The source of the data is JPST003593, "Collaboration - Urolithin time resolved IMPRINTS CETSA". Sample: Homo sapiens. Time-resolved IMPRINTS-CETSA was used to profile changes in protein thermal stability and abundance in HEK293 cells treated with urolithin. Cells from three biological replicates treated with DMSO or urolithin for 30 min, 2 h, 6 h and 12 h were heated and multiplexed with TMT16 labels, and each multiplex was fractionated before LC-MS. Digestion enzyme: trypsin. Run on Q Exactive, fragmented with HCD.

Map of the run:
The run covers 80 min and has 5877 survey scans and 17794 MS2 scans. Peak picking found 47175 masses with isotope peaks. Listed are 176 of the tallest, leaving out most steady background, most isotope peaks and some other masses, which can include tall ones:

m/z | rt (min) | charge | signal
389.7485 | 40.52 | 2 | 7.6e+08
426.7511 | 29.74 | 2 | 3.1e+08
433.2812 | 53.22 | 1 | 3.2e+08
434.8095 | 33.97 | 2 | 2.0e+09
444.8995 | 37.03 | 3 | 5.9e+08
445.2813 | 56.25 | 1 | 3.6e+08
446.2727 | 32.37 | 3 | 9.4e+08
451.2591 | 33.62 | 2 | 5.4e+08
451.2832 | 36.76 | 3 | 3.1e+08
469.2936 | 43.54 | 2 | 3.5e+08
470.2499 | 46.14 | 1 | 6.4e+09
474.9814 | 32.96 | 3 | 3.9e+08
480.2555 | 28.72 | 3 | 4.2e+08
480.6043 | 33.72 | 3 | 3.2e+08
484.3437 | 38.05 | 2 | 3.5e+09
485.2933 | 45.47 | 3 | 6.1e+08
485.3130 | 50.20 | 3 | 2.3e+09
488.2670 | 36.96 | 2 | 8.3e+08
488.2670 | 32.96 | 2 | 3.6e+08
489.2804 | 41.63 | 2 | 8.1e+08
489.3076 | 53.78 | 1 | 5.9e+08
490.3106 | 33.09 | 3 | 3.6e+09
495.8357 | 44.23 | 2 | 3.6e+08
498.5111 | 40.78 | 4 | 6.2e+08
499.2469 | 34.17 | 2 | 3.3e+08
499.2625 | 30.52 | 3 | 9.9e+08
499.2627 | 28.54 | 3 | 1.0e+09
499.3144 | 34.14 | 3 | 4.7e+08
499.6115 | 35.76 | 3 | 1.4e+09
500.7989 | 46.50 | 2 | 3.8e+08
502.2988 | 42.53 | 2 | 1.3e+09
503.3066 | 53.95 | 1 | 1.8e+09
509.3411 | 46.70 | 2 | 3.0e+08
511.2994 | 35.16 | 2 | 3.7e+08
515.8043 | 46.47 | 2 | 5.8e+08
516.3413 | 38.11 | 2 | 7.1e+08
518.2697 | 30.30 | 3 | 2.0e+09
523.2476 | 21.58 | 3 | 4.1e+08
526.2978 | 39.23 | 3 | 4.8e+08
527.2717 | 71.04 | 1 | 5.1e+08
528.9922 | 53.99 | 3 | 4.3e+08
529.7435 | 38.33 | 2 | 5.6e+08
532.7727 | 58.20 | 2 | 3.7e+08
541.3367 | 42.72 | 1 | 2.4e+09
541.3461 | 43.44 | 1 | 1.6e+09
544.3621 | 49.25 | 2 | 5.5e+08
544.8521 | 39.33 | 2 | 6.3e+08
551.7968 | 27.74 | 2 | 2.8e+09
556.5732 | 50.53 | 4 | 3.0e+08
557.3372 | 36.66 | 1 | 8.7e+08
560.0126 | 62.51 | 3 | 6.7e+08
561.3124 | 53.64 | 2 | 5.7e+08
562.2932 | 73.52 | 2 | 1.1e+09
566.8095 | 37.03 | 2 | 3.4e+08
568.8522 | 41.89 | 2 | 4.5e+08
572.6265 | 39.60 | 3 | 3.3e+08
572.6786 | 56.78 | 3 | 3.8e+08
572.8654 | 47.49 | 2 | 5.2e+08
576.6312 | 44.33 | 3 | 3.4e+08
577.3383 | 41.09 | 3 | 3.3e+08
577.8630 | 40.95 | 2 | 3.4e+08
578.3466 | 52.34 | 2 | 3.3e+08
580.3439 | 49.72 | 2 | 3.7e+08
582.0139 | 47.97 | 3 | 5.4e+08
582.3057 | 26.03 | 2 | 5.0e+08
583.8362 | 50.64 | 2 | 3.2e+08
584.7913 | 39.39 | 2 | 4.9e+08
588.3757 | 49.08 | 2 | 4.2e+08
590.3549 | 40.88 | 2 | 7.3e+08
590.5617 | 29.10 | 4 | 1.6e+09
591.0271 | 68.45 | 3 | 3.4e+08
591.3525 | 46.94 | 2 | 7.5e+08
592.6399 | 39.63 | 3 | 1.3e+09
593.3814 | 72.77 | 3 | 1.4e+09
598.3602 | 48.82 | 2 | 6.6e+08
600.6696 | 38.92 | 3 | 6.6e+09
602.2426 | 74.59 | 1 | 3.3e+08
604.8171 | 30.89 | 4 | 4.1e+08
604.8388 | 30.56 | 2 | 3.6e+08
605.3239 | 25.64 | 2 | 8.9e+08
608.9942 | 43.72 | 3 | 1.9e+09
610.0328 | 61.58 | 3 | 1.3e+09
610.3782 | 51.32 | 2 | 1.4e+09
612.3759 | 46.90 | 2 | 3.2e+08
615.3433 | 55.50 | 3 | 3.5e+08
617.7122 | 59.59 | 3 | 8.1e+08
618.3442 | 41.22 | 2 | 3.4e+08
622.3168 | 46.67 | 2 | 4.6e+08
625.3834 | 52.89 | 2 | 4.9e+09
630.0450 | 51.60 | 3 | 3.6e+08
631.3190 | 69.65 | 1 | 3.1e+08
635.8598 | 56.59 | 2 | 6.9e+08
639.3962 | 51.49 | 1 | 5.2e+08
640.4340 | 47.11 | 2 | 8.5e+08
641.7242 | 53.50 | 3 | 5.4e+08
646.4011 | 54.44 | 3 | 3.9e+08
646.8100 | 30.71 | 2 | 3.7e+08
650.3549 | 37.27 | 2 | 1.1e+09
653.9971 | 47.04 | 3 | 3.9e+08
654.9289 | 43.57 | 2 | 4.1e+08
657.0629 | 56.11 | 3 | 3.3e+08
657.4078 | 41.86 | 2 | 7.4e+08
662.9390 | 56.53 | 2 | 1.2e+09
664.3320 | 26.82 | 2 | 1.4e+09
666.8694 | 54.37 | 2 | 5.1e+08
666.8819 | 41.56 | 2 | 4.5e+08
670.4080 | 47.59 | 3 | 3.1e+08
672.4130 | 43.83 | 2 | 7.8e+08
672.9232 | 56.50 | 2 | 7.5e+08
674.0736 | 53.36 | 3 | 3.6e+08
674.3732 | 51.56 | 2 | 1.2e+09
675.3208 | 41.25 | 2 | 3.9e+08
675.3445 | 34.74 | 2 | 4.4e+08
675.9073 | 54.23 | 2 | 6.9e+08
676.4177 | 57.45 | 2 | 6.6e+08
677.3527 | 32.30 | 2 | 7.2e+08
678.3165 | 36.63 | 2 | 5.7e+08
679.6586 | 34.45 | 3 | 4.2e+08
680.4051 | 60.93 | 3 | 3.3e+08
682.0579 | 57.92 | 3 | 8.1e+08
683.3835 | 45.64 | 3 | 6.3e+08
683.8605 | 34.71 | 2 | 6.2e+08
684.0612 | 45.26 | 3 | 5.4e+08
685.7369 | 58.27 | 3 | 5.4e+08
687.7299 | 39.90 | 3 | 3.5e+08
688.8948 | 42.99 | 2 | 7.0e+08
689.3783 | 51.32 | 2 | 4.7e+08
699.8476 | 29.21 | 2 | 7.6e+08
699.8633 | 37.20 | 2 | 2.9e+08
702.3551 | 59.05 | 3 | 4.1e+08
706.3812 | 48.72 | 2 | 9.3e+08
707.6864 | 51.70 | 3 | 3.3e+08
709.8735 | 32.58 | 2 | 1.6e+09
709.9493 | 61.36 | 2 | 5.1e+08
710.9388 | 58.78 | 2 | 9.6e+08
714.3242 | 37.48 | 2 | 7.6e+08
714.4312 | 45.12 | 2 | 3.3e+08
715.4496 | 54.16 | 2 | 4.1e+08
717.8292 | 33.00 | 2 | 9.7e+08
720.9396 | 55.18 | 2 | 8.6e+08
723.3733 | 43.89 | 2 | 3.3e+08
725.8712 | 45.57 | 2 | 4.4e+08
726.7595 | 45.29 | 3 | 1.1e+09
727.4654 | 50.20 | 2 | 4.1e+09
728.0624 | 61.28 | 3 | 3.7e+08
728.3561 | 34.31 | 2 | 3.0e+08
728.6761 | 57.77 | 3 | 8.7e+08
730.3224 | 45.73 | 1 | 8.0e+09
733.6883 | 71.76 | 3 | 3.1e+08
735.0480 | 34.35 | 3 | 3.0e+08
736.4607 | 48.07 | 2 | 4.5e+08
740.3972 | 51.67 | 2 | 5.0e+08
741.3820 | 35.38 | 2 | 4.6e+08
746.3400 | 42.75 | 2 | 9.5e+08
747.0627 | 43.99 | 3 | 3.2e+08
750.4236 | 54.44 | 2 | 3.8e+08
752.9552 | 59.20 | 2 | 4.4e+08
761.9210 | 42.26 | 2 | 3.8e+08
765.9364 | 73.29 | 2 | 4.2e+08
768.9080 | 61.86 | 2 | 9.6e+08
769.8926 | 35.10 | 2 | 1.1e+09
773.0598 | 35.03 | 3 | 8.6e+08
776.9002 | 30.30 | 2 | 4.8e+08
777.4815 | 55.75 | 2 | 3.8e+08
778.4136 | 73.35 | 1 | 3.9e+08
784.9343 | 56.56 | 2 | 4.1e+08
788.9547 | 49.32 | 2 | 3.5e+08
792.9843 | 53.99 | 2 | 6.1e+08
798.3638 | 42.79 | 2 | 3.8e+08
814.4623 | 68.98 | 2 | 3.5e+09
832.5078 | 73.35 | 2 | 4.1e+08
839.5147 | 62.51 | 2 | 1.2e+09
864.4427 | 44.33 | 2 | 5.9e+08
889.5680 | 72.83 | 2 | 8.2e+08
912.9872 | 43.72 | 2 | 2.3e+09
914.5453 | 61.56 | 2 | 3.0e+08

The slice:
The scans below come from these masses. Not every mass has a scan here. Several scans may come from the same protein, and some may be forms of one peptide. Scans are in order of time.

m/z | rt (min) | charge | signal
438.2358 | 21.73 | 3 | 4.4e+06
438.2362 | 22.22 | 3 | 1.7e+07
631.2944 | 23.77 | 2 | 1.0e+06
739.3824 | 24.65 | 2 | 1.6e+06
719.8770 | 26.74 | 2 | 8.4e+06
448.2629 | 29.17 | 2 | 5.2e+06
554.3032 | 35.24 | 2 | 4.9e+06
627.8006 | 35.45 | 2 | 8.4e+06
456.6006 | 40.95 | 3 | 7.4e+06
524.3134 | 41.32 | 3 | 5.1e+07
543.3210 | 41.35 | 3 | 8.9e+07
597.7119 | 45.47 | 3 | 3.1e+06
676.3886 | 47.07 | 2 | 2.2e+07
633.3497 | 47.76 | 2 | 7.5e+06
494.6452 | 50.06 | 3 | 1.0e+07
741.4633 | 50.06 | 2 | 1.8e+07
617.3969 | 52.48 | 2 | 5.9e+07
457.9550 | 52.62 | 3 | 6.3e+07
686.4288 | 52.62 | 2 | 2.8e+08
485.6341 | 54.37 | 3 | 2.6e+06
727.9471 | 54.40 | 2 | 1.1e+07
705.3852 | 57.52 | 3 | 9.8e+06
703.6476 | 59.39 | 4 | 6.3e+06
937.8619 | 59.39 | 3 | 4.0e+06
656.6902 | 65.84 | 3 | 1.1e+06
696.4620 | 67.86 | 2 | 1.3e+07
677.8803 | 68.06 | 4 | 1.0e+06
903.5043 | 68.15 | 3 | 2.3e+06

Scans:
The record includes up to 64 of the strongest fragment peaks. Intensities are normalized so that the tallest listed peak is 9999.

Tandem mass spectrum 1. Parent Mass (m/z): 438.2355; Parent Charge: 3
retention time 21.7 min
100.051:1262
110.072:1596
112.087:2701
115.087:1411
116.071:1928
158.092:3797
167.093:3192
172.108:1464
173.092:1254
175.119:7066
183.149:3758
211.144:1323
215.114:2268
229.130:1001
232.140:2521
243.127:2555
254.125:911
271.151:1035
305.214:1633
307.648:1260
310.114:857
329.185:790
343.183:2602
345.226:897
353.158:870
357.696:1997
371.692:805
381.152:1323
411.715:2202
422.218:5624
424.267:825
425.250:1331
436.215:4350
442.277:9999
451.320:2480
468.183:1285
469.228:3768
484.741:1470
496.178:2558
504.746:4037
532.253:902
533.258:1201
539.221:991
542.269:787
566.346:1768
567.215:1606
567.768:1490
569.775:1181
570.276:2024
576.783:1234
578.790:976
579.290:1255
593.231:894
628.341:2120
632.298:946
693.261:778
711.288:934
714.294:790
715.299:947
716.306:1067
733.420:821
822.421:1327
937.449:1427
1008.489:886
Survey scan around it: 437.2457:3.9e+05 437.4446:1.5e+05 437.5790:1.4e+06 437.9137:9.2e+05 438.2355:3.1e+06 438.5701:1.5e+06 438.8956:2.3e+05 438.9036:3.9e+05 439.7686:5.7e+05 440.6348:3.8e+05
Peptide call: (+304.21)-ADH(+57.02)GEPIGR
Match probability: 0.75
Close rivals: other - 0.25
Fragment ions:
175.119 y1
232.140 y2
345.226 y3
442.277 y4
628.341 y6
822.421 y7
411.715 y7++
937.449 y8
469.228 y8++
343.183 b3++
371.692 b4++
436.215 b5++
484.741 b6++
158.092 y1-NH3
215.114 y2-NH3
424.267 y4-H2O
425.250 y4-NH3
183.149 int. PI-CO
211.144 int. PI
310.114 int. DH(+57.02)
381.152 int. H(+57.02)GE
496.178 int. DH(+57.02)GE
110.072 immonium H
112.087 immonium R-NH3
305.214 cleaved tag

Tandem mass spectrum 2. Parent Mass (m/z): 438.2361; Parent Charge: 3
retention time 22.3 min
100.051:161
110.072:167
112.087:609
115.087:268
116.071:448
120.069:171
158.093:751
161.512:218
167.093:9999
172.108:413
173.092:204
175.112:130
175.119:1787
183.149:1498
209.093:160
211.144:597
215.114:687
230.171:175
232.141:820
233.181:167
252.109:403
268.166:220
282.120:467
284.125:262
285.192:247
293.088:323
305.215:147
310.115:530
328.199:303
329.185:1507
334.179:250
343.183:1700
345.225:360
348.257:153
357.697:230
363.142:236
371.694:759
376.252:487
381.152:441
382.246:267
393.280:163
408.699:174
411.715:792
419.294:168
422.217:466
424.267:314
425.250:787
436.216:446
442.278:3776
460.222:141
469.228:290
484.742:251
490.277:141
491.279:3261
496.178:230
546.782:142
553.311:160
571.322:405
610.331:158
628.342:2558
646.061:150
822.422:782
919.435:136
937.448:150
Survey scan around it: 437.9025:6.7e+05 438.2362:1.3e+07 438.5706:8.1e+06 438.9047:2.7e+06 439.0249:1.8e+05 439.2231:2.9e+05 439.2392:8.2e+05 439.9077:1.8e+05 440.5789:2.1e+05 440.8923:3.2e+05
Peptide call: no reliable match

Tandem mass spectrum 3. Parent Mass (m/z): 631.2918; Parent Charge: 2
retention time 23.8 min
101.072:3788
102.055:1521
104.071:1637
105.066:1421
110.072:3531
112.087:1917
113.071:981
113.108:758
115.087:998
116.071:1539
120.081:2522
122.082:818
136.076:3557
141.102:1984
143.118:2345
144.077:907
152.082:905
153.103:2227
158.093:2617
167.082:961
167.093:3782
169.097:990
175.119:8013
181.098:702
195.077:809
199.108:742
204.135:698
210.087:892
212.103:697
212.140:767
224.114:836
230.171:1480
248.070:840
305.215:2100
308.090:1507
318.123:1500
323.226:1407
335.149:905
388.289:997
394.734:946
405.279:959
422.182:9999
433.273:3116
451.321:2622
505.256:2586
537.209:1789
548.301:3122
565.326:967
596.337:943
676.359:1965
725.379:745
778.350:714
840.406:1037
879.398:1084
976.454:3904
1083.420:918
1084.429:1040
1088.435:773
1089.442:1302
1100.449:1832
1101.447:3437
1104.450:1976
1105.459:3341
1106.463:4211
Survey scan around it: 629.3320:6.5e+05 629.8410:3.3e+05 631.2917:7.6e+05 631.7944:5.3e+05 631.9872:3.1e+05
Peptide call: (+304.21)-QYEDSC(+57.02)R
Match probability: 0.99
Fragment ions:
175.119 y1
335.149 y2
422.182 y3
537.209 y4
433.273 b1
596.337 b2
725.379 b3
840.406 b4
158.093 y1-NH3
318.123 y2-NH3
405.279 a1
101.072 immonium Q
102.055 immonium E
112.087 immonium R-NH3
136.076 immonium Y
305.215 cleaved tag

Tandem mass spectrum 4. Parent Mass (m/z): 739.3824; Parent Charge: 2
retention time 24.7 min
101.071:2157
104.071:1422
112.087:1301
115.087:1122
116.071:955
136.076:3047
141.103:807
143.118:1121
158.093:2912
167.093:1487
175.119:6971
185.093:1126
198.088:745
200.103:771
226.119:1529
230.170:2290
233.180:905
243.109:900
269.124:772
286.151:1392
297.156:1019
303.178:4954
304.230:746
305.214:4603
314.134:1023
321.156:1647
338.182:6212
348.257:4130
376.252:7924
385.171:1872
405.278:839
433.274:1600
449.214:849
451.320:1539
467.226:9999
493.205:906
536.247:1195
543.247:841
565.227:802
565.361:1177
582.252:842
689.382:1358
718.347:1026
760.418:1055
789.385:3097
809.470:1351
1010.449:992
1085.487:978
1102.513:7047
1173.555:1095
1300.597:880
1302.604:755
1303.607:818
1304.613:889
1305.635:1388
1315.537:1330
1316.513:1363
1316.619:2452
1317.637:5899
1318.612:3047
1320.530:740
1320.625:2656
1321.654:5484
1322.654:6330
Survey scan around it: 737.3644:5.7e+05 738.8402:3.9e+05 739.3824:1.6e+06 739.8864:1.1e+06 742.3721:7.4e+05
Peptide call: (+304.21)-APSEASAQEQR
Match probability: 0.99
Fragment ions:
175.119 y1
303.178 y2
718.347 y6
789.385 y7
1102.513 y10
376.252 b1
689.382 b4
760.418 b5
158.093 y1-NH3
286.151 y2-NH3
543.247 y4-NH3
1085.487 y10-NH3
348.257 a1
314.134 int. PSE
385.171 int. PSEA
101.071 immonium Q
112.087 immonium R-NH3
305.214 cleaved tag

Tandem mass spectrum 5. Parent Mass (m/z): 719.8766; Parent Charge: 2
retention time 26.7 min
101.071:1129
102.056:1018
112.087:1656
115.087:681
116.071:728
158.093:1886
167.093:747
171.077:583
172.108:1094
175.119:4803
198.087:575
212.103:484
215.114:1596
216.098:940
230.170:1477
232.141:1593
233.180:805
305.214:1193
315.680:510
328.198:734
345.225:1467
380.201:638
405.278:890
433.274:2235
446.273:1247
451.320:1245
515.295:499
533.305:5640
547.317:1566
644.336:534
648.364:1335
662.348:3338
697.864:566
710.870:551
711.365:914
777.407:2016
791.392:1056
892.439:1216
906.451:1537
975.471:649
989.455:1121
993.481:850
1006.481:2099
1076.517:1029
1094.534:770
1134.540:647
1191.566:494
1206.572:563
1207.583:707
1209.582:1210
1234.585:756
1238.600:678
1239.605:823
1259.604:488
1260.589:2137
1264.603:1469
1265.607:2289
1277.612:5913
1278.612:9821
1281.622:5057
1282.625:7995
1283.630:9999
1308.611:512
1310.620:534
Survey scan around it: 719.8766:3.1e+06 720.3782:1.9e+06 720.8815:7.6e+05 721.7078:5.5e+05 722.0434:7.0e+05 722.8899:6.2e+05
Peptide call: (+304.21)-QNTEESTIGR
Match probability: 0.99
Fragment ions:
175.119 y1
232.141 y2
345.225 y3
446.273 y4
533.305 y5
662.348 y6
791.392 y7
892.439 y8
1006.481 y9
433.274 b1
547.317 b2
648.364 b3
777.407 b4
906.451 b5
993.481 b6
1094.534 b7
158.093 y1-NH3
215.114 y2-NH3
328.198 y3-NH3
515.295 y5-H2O
644.336 y6-H2O
989.455 y9-NH3
975.471 b6-H2O
1076.517 b7-H2O
405.278 a1
710.870 prec-H2O++
711.365 prec-NH3++
101.071 immonium Q
102.056 immonium E
112.087 immonium R-NH3
305.214 cleaved tag

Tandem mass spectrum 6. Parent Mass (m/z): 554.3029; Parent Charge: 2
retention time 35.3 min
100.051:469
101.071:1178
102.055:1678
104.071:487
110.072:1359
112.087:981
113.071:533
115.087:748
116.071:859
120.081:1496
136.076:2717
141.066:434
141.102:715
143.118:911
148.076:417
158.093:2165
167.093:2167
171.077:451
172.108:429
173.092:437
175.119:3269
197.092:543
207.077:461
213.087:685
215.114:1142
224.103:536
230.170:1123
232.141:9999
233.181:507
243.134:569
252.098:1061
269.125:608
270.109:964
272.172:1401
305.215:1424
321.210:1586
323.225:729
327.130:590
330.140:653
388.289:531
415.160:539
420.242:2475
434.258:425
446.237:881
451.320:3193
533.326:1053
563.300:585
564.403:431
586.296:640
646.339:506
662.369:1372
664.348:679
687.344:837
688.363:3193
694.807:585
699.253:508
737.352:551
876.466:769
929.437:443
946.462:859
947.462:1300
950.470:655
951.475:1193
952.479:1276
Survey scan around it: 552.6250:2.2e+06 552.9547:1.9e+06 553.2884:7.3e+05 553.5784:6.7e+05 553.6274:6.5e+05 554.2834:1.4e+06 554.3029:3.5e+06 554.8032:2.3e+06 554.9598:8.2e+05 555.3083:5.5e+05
Peptide call: (+304.21)-DLEVDGR
Match probability: 0.90
Fragment ions:
175.119 y1
232.141 y2
446.237 y4
688.363 y6
420.242 b1
533.326 b2
662.369 b3
876.466 b5
158.093 y1-NH3
215.114 y2-NH3
330.140 y3-NH3
102.055 immonium E
112.087 immonium R-NH3
305.215 cleaved tag

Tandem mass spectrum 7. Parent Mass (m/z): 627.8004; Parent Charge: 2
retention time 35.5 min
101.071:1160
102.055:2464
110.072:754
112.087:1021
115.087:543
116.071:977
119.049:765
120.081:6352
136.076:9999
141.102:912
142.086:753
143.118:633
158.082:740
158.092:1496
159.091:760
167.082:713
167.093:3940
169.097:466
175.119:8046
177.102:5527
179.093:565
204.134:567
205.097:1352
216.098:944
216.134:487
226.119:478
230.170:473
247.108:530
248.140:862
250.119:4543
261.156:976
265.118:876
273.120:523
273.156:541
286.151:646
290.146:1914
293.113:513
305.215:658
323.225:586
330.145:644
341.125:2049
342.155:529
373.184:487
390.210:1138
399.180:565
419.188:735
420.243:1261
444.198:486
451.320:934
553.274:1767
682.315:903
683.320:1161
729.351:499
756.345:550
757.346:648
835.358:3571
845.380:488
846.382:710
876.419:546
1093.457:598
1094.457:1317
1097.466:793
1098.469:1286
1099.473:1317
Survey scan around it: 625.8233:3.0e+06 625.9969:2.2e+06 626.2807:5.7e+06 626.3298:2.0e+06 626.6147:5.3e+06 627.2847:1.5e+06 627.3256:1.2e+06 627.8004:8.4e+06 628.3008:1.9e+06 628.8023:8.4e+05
Peptide call: (+304.21)-DWTEEDR
Match probability: 0.85
Close rivals: other - 0.15
Fragment ions:
175.119 y1
290.146 y2
419.188 y3
835.358 y6
420.243 b1
158.092 y1-NH3
273.120 y2-NH3
102.055 immonium E
112.087 immonium R-NH3
159.091 immonium W
305.215 cleaved tag

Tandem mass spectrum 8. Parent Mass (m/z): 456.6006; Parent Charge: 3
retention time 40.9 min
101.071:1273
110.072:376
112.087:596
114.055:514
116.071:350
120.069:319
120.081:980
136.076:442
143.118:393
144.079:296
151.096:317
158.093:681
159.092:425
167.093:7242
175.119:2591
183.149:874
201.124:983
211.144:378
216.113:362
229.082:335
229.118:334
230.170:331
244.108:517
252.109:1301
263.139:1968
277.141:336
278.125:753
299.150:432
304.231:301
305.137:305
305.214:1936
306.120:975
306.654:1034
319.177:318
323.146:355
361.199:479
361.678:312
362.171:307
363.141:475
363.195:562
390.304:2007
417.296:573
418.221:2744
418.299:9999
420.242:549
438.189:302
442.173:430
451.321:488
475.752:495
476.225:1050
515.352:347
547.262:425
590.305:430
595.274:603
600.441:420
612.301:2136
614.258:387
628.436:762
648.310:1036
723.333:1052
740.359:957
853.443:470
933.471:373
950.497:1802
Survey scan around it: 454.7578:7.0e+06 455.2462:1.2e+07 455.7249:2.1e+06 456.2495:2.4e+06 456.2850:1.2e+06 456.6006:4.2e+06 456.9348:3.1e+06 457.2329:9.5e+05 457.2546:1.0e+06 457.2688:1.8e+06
Peptide call: (+304.21)-LPLQH(+57.02)GWR
Match probability: 0.90
Fragment ions:
175.119 y1
361.199 y2
418.221 y3
612.301 y4
306.654 y4++
740.359 y5
853.443 y6
950.497 y7
475.752 y7++
418.299 b1
515.352 b2
628.436 b3
158.093 y1-NH3
595.274 y4-NH3
723.333 y5-NH3
362.171 y5-NH3++
933.471 y7-NH3
390.304 a1
600.441 a3
183.149 int. PL-CO
211.144 int. PL
216.113 int. GW-CO
244.108 int. GW
252.109 int. H(+57.02)G
323.146 int. QH(+57.02)
438.189 int. H(+57.02)GW
590.305 int. PLQH(+57.02)G
101.071 immonium Q
110.072 immonium H
112.087 immonium R-NH3
159.092 immonium W
305.214 cleaved tag

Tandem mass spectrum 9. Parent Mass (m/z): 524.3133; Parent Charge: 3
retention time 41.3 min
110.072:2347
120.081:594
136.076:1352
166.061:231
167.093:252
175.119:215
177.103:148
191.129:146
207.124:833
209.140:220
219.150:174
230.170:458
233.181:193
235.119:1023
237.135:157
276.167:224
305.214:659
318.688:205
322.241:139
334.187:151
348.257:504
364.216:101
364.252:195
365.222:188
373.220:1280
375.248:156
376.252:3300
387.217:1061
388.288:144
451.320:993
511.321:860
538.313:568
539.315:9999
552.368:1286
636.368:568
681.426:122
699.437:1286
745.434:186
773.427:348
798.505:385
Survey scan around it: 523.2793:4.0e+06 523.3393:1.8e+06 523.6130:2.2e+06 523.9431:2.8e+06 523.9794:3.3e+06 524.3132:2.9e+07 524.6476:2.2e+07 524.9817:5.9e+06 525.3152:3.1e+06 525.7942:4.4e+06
Peptide call: (+304.21)-AYPHVFTK(+304.21)
Match probability: 0.99
Fragment ions:
451.320 y1
552.368 y2
699.437 y3
798.505 y4
376.252 b1
539.315 b2
636.368 b3
773.427 b4
387.217 b4++
681.426 y3-H2O
348.257 a1
511.321 a2
745.434 a4
207.124 int. PH-CO
209.140 int. HV-CO
235.119 int. PH
237.135 int. HV
334.187 int. PHV
110.072 immonium H
120.081 immonium F
136.076 immonium Y
305.214 cleaved tag

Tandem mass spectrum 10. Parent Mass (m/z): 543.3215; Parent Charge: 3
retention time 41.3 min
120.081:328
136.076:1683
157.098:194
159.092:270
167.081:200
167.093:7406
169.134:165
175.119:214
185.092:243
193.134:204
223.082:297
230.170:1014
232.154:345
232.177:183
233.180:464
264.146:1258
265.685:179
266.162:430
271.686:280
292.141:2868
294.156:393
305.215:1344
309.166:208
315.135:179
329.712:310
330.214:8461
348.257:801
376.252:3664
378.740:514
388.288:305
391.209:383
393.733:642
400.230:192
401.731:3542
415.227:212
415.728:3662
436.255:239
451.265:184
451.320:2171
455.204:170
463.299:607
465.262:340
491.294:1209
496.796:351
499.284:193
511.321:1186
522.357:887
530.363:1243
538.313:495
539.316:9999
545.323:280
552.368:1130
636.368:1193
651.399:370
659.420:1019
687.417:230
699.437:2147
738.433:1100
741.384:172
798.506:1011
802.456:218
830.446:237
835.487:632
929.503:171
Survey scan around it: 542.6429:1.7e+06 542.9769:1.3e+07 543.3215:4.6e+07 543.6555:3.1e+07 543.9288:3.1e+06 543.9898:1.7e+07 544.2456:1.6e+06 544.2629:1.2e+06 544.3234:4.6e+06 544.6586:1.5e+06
Relative to scan 9, this peptide measures about 57.02 Da heavier. The peaks in common include scan 9's b1, b2, b3, y1, y2, y3 and y4. Moved by the same mass, divided by the ion's charge: that scan's b4 to 830.446, b4++ to 415.728.
Peptide call: (+304.21)-AYPH(+57.02)VFTK(+304.21)
Match probability: 0.90
Fragment ions:
451.320 y1
552.368 y2
699.437 y3
798.506 y4
496.796 y5++
545.323 y6++
376.252 b1
539.316 b2
636.368 b3
830.446 b4
415.728 b4++
465.262 b5++
348.257 a1
511.321 a2
802.456 a4
264.146 int. PH(+57.02)-CO
266.162 int. H(+57.02)V-CO
292.141 int. PH(+57.02)
294.156 int. H(+57.02)V
391.209 int. PH(+57.02)V
455.204 int. YPH(+57.02)
120.081 immonium F
136.076 immonium Y
305.215 cleaved tag

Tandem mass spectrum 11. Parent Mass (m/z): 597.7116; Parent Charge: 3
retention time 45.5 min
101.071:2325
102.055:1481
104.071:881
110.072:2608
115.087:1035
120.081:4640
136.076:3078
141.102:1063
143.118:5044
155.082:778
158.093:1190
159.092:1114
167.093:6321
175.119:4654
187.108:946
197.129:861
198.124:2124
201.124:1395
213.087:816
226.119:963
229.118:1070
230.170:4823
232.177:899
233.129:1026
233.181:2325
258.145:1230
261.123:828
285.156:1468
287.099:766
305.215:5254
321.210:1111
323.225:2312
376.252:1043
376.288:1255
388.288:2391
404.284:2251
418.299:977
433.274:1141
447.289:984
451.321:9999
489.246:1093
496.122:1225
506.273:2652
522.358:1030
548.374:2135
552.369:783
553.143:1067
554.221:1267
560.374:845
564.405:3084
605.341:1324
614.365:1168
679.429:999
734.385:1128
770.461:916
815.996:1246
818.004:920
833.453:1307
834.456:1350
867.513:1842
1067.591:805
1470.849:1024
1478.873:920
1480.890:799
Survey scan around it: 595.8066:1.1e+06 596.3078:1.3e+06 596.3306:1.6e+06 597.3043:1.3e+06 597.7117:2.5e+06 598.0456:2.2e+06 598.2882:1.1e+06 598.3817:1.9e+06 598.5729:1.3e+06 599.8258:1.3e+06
Peptide call: (+304.21)-VK(+304.21)FEDIK(+304.21)
Match probability: 0.90
Fragment ions:
451.321 y1
564.405 y2
679.429 y3
404.284 b1
614.365 b5++
376.288 a1
102.055 immonium E
120.081 immonium F
305.215 cleaved tag

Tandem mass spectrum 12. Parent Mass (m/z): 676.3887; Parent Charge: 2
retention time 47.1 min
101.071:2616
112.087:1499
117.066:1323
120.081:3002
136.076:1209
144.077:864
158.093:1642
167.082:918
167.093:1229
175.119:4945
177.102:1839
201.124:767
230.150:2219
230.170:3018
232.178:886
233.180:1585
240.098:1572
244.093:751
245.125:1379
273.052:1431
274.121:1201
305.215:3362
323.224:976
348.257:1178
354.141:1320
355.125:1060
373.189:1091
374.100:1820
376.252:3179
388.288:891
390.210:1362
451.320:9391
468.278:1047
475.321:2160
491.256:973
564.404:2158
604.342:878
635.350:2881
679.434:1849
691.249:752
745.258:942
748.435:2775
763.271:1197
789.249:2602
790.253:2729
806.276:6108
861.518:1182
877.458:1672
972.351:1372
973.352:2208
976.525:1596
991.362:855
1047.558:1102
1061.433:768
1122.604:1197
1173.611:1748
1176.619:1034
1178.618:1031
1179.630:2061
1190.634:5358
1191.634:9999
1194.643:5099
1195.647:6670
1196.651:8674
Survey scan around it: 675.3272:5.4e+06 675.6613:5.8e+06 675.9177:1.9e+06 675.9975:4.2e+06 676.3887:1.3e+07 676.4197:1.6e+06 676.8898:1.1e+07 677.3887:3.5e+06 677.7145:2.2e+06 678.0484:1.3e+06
Peptide call: (+304.21)-AVC(+57.02)LLTGASR
Match probability: 0.99
Fragment ions:
175.119 y1
390.210 y4
491.256 y5
604.342 y6
877.458 y8
976.525 y9
376.252 b1
475.321 b2
635.350 b3
748.435 b4
861.518 b5
158.093 y1-NH3
245.125 y2-NH3
348.257 a1
373.189 int. VC(+57.02)L
112.087 immonium R-NH3
305.215 cleaved tag

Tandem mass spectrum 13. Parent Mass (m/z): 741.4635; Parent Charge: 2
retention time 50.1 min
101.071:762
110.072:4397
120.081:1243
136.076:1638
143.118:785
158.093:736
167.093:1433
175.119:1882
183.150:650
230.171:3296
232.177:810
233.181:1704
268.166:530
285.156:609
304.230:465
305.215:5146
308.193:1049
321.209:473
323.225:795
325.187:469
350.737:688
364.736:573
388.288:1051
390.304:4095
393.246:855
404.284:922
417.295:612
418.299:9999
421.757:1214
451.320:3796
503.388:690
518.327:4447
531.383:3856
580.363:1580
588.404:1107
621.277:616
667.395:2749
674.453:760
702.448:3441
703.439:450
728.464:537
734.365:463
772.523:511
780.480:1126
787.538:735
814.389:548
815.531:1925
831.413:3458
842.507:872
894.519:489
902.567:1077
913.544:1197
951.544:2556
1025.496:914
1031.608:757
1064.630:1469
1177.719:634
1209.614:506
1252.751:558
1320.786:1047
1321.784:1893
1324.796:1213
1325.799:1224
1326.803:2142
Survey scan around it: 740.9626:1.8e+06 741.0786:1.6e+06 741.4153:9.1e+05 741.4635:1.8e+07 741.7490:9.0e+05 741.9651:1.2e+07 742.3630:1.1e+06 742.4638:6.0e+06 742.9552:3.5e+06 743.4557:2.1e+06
Peptide call: (+304.21)-LIGNLSEK(+304.21)
Match probability: 0.99
Fragment ions:
451.320 y1
580.363 y2
667.395 y3
780.480 y4
894.519 y5
951.544 y6
1064.630 y7
418.299 b1
531.383 b2
588.404 b3
702.448 b4
815.531 b5
902.567 b6
1031.608 b7
390.304 a1
503.388 a2
674.453 a4
787.538 a5
285.156 int. IGN
305.215 cleaved tag

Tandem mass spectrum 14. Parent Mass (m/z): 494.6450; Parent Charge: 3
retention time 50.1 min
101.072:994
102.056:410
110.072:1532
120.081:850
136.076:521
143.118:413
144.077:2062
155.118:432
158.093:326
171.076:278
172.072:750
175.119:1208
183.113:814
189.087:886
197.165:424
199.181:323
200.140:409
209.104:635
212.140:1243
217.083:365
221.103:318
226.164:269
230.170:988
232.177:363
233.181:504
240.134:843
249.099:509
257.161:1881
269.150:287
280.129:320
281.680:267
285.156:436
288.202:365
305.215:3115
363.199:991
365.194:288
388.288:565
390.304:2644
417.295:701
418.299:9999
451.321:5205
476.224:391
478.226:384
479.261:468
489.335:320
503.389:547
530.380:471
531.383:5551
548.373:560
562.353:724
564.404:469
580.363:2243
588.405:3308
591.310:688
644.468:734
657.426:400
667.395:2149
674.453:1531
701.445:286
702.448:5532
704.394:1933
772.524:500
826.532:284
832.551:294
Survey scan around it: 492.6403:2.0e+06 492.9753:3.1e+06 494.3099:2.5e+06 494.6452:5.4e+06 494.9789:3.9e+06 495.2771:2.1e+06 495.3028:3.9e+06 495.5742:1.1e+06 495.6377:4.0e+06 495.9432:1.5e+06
Same neutral mass as scan 13, in a different charge state and at about the same time. Shared peaks include that scan's b1, b2, b3, b4, y1, y2 and y3.
Peptide call: (+304.21)-LIGNLSEK(+304.21)
Match probability: 0.99
Fragment ions:
451.321 y1
226.164 y1++
580.363 y2
667.395 y3
418.299 b1
531.383 b2
588.405 b3
702.448 b4
562.353 y2-H2O
281.680 y2-H2O++
390.304 a1
503.389 a2
674.453 a4
144.077 int. GN-CO
172.072 int. GN
189.087 int. SE-CO
217.083 int. SE
285.156 int. IGN
102.056 immonium E
305.215 cleaved tag

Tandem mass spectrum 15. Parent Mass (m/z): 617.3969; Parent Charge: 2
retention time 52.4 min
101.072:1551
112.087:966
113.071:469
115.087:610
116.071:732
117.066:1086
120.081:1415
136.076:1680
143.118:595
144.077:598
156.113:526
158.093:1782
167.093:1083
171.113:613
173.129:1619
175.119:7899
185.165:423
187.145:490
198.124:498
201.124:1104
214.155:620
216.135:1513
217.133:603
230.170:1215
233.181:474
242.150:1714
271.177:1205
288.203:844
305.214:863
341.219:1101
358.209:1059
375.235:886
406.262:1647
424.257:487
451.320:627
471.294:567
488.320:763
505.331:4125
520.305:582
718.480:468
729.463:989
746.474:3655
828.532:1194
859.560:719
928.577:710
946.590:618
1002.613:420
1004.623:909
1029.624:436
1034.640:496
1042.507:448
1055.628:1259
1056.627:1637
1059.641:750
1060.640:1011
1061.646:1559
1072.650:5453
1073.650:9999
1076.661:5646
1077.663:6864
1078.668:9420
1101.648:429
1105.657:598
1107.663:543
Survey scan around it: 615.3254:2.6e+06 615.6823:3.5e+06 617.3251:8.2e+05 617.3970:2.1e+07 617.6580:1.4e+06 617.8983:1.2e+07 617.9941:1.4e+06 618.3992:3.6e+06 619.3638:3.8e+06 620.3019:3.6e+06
Peptide call: (+304.21)-TVLQLSLR
Match probability: 0.99
Fragment ions:
175.119 y1
288.203 y2
375.235 y3
488.320 y4
729.463 y6
828.532 y7
406.262 b1
505.331 b2
746.474 b4
859.560 b5
946.590 b6
158.093 y1-NH3
271.177 y2-NH3
358.209 y3-NH3
471.294 y4-NH3
928.577 b6-H2O
718.480 a4
341.219 int. VLQ
101.072 immonium Q
112.087 immonium R-NH3
305.214 cleaved tag

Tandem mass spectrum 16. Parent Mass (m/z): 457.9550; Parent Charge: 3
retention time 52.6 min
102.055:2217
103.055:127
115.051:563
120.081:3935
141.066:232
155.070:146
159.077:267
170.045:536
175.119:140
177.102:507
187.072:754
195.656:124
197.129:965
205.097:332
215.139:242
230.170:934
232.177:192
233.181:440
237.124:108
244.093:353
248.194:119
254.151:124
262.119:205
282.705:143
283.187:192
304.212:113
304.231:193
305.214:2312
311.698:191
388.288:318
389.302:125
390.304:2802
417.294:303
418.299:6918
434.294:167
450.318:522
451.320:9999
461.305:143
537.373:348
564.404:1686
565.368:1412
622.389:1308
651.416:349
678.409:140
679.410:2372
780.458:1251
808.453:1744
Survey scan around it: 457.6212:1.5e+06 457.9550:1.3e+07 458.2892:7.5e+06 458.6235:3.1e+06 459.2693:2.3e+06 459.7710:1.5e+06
Peptide call: (+304.21)-IFGGEIK(+304.21)
Match probability: 0.99
Fragment ions:
451.320 y1
564.404 y2
282.705 y2++
418.299 b1
565.368 b2
622.389 b3
679.410 b4
808.453 b5
434.294 y1-NH3
390.304 a1
537.373 a2
651.416 a4
780.458 a5
115.051 int. GG
159.077 int. GE-CO
177.102 int. FG-CO
187.072 int. GE
205.097 int. FG
244.093 int. GGE
262.119 int. FGG
102.055 immonium E
120.081 immonium F
305.214 cleaved tag

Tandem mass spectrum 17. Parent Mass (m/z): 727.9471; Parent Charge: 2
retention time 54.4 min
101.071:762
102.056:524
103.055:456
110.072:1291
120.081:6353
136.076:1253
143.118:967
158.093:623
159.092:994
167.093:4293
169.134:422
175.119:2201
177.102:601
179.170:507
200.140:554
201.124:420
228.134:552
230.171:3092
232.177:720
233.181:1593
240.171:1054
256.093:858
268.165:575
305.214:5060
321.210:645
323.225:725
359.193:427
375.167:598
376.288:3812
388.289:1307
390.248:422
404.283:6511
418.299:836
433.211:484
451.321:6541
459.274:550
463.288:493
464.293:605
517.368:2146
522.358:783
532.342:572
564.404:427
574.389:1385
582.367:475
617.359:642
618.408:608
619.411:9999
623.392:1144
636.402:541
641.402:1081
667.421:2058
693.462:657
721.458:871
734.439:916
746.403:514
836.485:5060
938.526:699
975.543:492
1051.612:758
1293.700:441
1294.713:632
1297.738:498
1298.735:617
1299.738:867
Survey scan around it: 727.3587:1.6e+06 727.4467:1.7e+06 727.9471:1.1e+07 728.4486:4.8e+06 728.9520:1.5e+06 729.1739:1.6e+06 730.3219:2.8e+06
Peptide call: (+304.21)-VLGFDPAK(+304.21)
Match probability: 0.99
Fragment ions:
451.321 y1
522.358 y2
619.411 y3
734.439 y4
938.526 y6
1051.612 y7
404.283 b1
517.368 b2
574.389 b3
721.458 b4
836.485 b5
376.288 a1
693.462 a4
433.211 int. LGFD
120.081 immonium F
305.214 cleaved tag

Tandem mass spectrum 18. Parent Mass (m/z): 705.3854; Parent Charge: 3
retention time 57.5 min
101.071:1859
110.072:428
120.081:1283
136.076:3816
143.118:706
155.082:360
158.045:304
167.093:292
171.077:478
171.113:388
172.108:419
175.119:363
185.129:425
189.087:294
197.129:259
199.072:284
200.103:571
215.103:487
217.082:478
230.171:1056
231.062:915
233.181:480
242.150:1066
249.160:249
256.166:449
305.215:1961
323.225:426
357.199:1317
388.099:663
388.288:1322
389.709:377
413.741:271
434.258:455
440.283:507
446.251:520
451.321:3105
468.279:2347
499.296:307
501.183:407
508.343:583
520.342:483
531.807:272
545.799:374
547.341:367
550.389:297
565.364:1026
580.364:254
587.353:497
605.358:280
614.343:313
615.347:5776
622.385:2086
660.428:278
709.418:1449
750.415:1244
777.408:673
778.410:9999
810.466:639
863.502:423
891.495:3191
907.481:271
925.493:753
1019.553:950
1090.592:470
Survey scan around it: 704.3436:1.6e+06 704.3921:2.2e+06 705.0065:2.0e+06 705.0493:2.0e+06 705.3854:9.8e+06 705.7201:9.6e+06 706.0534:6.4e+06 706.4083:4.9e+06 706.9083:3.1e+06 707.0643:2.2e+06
Peptide call: (+304.21)-YFYIQAVDTSGNK(+304.21)
Match probability: 0.99
Fragment ions:
451.321 y1
565.364 y2
622.385 y3
709.418 y4
810.466 y5
925.493 y6
446.251 y10+++
468.279 b1
615.347 b2
778.410 b3
891.495 b4
1019.553 b5
1090.592 b6
605.358 y3-NH3
907.481 y6-H2O
440.283 a1
587.353 a2
863.502 a4
143.118 int. AV-CO
171.077 int. TS-H2O
171.113 int. AV
172.108 int. QA-CO
189.087 int. TS
199.072 int. DT-H2O
200.103 int. QA
215.103 int. VD
217.082 int. DT
242.150 int. IQ
101.071 immonium Q
120.081 immonium F
136.076 immonium Y
305.215 cleaved tag

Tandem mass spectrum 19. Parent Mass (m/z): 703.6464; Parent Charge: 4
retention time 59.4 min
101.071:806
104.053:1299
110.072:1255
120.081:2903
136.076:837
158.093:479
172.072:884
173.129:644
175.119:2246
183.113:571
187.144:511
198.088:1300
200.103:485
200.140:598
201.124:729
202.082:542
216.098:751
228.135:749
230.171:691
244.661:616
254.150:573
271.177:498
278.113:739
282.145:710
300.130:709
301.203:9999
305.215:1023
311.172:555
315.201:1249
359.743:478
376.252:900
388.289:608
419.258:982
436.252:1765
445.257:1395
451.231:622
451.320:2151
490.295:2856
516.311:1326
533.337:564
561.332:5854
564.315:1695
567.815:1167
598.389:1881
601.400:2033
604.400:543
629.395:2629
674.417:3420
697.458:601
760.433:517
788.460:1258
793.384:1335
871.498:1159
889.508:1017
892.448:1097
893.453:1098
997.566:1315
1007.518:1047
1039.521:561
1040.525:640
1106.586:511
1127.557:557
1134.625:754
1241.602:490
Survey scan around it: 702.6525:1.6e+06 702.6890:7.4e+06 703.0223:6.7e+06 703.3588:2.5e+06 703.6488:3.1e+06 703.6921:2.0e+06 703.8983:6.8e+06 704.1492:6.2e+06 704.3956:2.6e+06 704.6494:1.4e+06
Peptide call: (+304.21)-NAALNTIVTVYNVHGDQVFK(+304.21)
Match probability: 0.99
Fragment ions:
451.320 y1
598.389 y2
697.458 y3
997.566 y6
1134.625 y7
567.815 y7++
419.258 b1
490.295 b2
561.332 b3
674.417 b4
788.460 b5
889.508 b6
871.498 b6-H2O
533.337 a3
101.071 immonium Q
110.072 immonium H
120.081 immonium F
136.076 immonium Y
305.215 cleaved tag

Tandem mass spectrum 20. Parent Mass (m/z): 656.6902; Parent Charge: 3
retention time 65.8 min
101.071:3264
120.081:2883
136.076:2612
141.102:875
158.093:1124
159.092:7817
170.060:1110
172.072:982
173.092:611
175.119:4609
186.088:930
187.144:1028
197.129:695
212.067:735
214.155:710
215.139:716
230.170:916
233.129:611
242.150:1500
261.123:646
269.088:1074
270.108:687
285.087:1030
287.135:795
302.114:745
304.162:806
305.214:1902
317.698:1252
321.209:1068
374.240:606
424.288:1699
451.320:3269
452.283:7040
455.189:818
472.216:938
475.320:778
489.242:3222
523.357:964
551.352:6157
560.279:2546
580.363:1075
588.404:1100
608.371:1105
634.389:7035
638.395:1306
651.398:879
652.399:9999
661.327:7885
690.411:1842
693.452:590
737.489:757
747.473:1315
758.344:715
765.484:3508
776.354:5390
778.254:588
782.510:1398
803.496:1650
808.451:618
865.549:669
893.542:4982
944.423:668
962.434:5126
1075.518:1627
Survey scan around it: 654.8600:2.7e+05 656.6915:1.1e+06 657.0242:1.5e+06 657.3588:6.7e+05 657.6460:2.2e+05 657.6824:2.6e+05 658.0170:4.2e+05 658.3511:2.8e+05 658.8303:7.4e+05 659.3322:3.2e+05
Peptide call: (+304.21)-FVTLQIWDTAGQER
Match probability: 0.99
Fragment ions:
175.119 y1
304.162 y2
489.242 y4
560.279 y5
661.327 y6
776.354 y7
962.434 y8
1075.518 y9
452.283 b1
551.352 b2
652.399 b3
765.484 b4
893.542 b5
158.093 y1-NH3
287.135 y2-NH3
472.216 y4-NH3
758.344 y7-H2O
944.423 y8-H2O
634.389 b3-H2O
747.473 b4-H2O
424.288 a1
523.357 a2
737.489 a4
865.549 a5
173.092 int. TA
186.088 int. GQ
187.144 int. TL-CO
197.129 int. TL-H2O
214.155 int. LQ-CO
215.139 int. TL
242.150 int. LQ
302.114 int. WD
101.071 immonium Q
120.081 immonium F
159.092 immonium W
305.214 cleaved tag

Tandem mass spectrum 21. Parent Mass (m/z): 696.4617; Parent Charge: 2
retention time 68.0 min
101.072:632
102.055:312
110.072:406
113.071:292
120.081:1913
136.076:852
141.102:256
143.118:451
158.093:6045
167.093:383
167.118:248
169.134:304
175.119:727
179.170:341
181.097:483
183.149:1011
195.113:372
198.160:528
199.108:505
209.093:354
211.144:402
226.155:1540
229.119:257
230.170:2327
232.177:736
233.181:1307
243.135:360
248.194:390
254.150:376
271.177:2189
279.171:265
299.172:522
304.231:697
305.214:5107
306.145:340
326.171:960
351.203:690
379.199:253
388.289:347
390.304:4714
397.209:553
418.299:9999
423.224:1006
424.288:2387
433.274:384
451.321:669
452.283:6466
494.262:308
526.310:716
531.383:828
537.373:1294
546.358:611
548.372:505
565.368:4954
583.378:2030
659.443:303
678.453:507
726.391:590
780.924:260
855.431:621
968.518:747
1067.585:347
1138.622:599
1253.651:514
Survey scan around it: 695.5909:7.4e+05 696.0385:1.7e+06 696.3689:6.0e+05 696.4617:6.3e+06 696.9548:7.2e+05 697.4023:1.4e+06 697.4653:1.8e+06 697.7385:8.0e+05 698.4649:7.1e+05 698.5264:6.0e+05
Peptide call: no peptide assigned

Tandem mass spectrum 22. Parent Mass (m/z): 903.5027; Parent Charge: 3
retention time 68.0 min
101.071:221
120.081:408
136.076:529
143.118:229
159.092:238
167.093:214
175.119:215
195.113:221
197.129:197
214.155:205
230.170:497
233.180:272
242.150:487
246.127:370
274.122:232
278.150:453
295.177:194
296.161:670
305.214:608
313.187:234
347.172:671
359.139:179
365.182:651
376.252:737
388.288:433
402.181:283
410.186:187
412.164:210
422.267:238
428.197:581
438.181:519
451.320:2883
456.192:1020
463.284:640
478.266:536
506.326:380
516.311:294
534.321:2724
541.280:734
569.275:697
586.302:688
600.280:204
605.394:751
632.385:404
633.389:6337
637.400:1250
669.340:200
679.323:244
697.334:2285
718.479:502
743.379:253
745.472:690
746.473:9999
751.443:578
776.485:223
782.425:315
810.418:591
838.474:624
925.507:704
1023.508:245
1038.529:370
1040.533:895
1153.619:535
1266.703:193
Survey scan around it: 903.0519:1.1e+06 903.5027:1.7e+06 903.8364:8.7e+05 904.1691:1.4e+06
Peptide call: (+304.21)-ASAVLPPTC(+57.02)IQLLDSSNWK(+304.21)
Match probability: 0.99
Fragment ions:
451.320 y1
637.400 y2
751.443 y3
838.474 y4
925.507 y5
1040.533 y6
1153.619 y7
1266.703 y8
376.252 b1
463.284 b2
534.321 b3
633.389 b4
746.473 b5
1023.508 y6-NH3
516.311 b3-H2O
506.326 a3
605.394 a4
718.479 a5
195.113 int. PP
214.155 int. IQ-CO
242.150 int. IQ
246.127 int. C(+57.02)I-CO
274.122 int. C(+57.02)I
278.150 int. PPT-H2O
296.161 int. PPT
359.139 int. PTC(+57.02)
402.181 int. C(+57.02)IQ
456.192 int. PPTC(+57.02)
569.275 int. PPTC(+57.02)I
600.280 int. PTC(+57.02)IQ
697.334 int. PPTC(+57.02)IQ
101.071 immonium Q
159.092 immonium W
305.214 cleaved tag

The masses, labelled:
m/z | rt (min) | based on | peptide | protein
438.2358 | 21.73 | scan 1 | (+304.21)-ADH(+57.02)GEPIGR (uncertain) | HSP90AB1 (or a close relative), if the peptide is right
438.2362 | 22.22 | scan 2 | unknown | -
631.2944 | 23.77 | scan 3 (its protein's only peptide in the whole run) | (+304.21)-QYEDSC(+57.02)R | ATP9A (rests on one peptide)
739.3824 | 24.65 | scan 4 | (+304.21)-APSEASAQEQR | MRM3
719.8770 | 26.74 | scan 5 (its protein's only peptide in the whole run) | (+304.21)-QNTEESTIGR | SLC39A10 (rests on one peptide)
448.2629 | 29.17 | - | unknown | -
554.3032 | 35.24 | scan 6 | (+304.21)-DLEVDGR | RAB9B
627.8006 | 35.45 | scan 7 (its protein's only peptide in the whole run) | (+304.21)-DWTEEDR | MICALL1 (rests on one peptide)
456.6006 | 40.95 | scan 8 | (+304.21)-LPLQH(+57.02)GWR | BAZ2A
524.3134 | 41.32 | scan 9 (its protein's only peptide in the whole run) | (+304.21)-AYPHVFTK(+304.21) | UQCRQ (rests on one peptide)
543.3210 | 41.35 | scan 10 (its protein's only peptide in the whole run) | (+304.21)-AYPH(+57.02)VFTK(+304.21) | UQCRQ (rests on one peptide)
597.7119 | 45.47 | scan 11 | (+304.21)-VK(+304.21)FEDIK(+304.21) | MRM3
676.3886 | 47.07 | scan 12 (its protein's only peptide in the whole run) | (+304.21)-AVC(+57.02)LLTGASR | SPR (rests on one peptide)
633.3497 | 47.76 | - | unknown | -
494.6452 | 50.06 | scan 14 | (+304.21)-LIGNLSEK(+304.21) | CKAP5
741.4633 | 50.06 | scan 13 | (+304.21)-LIGNLSEK(+304.21) | CKAP5
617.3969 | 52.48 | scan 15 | (+304.21)-TVLQLSLR | VRK1
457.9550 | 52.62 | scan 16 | (+304.21)-IFGGEIK(+304.21) | P4HB
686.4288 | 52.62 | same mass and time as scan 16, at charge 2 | (+304.21)-IFGGEIK(+304.21) | P4HB
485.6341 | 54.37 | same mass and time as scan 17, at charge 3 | (+304.21)-VLGFDPAK(+304.21) | BAZ2A
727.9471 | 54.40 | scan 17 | (+304.21)-VLGFDPAK(+304.21) | BAZ2A
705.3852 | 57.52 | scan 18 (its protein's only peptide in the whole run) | (+304.21)-YFYIQAVDTSGNK(+304.21) | POGLUT2 (rests on one peptide)
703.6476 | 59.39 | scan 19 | (+304.21)-NAALNTIVTVYNVHGDQVFK(+304.21) | CKAP5
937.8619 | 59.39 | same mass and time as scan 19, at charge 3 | (+304.21)-NAALNTIVTVYNVHGDQVFK(+304.21) | CKAP5
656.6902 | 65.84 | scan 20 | (+304.21)-FVTLQIWDTAGQER | RAB9B
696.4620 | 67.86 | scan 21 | unknown | -
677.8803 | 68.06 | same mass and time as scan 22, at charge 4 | (+304.21)-ASAVLPPTC(+57.02)IQLLDSSNWK(+304.21) | CKAP5
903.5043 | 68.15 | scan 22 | (+304.21)-ASAVLPPTC(+57.02)IQLLDSSNWK(+304.21) | CKAP5

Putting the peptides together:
- Scans 4 and 11: 2 peptides of rRNA methyltransferase 3, mitochondrial (MRM3, Q9HC36). These scans cover residues 61-71 and 168-174 of its 420 residues.
- Scans 6 and 20: 2 peptides of Ras-related protein Rab-9B (RAB9B, Q9NP90). These scans cover residues 48-68 of its 201 residues.
- Scans 8 and 17: 2 peptides of Bromodomain adjacent to zinc finger domain protein 2A (BAZ2A, Q9UIF9). These scans cover residues 554-561 and 867-874 of its 1905 residues.
- Scans 13, 14, 19 and 22: 3 peptides of Cytoskeleton-associated protein 5 (CKAP5, Q14008). These scans cover residues 596-614 and 1384-1411 of its 2032 residues.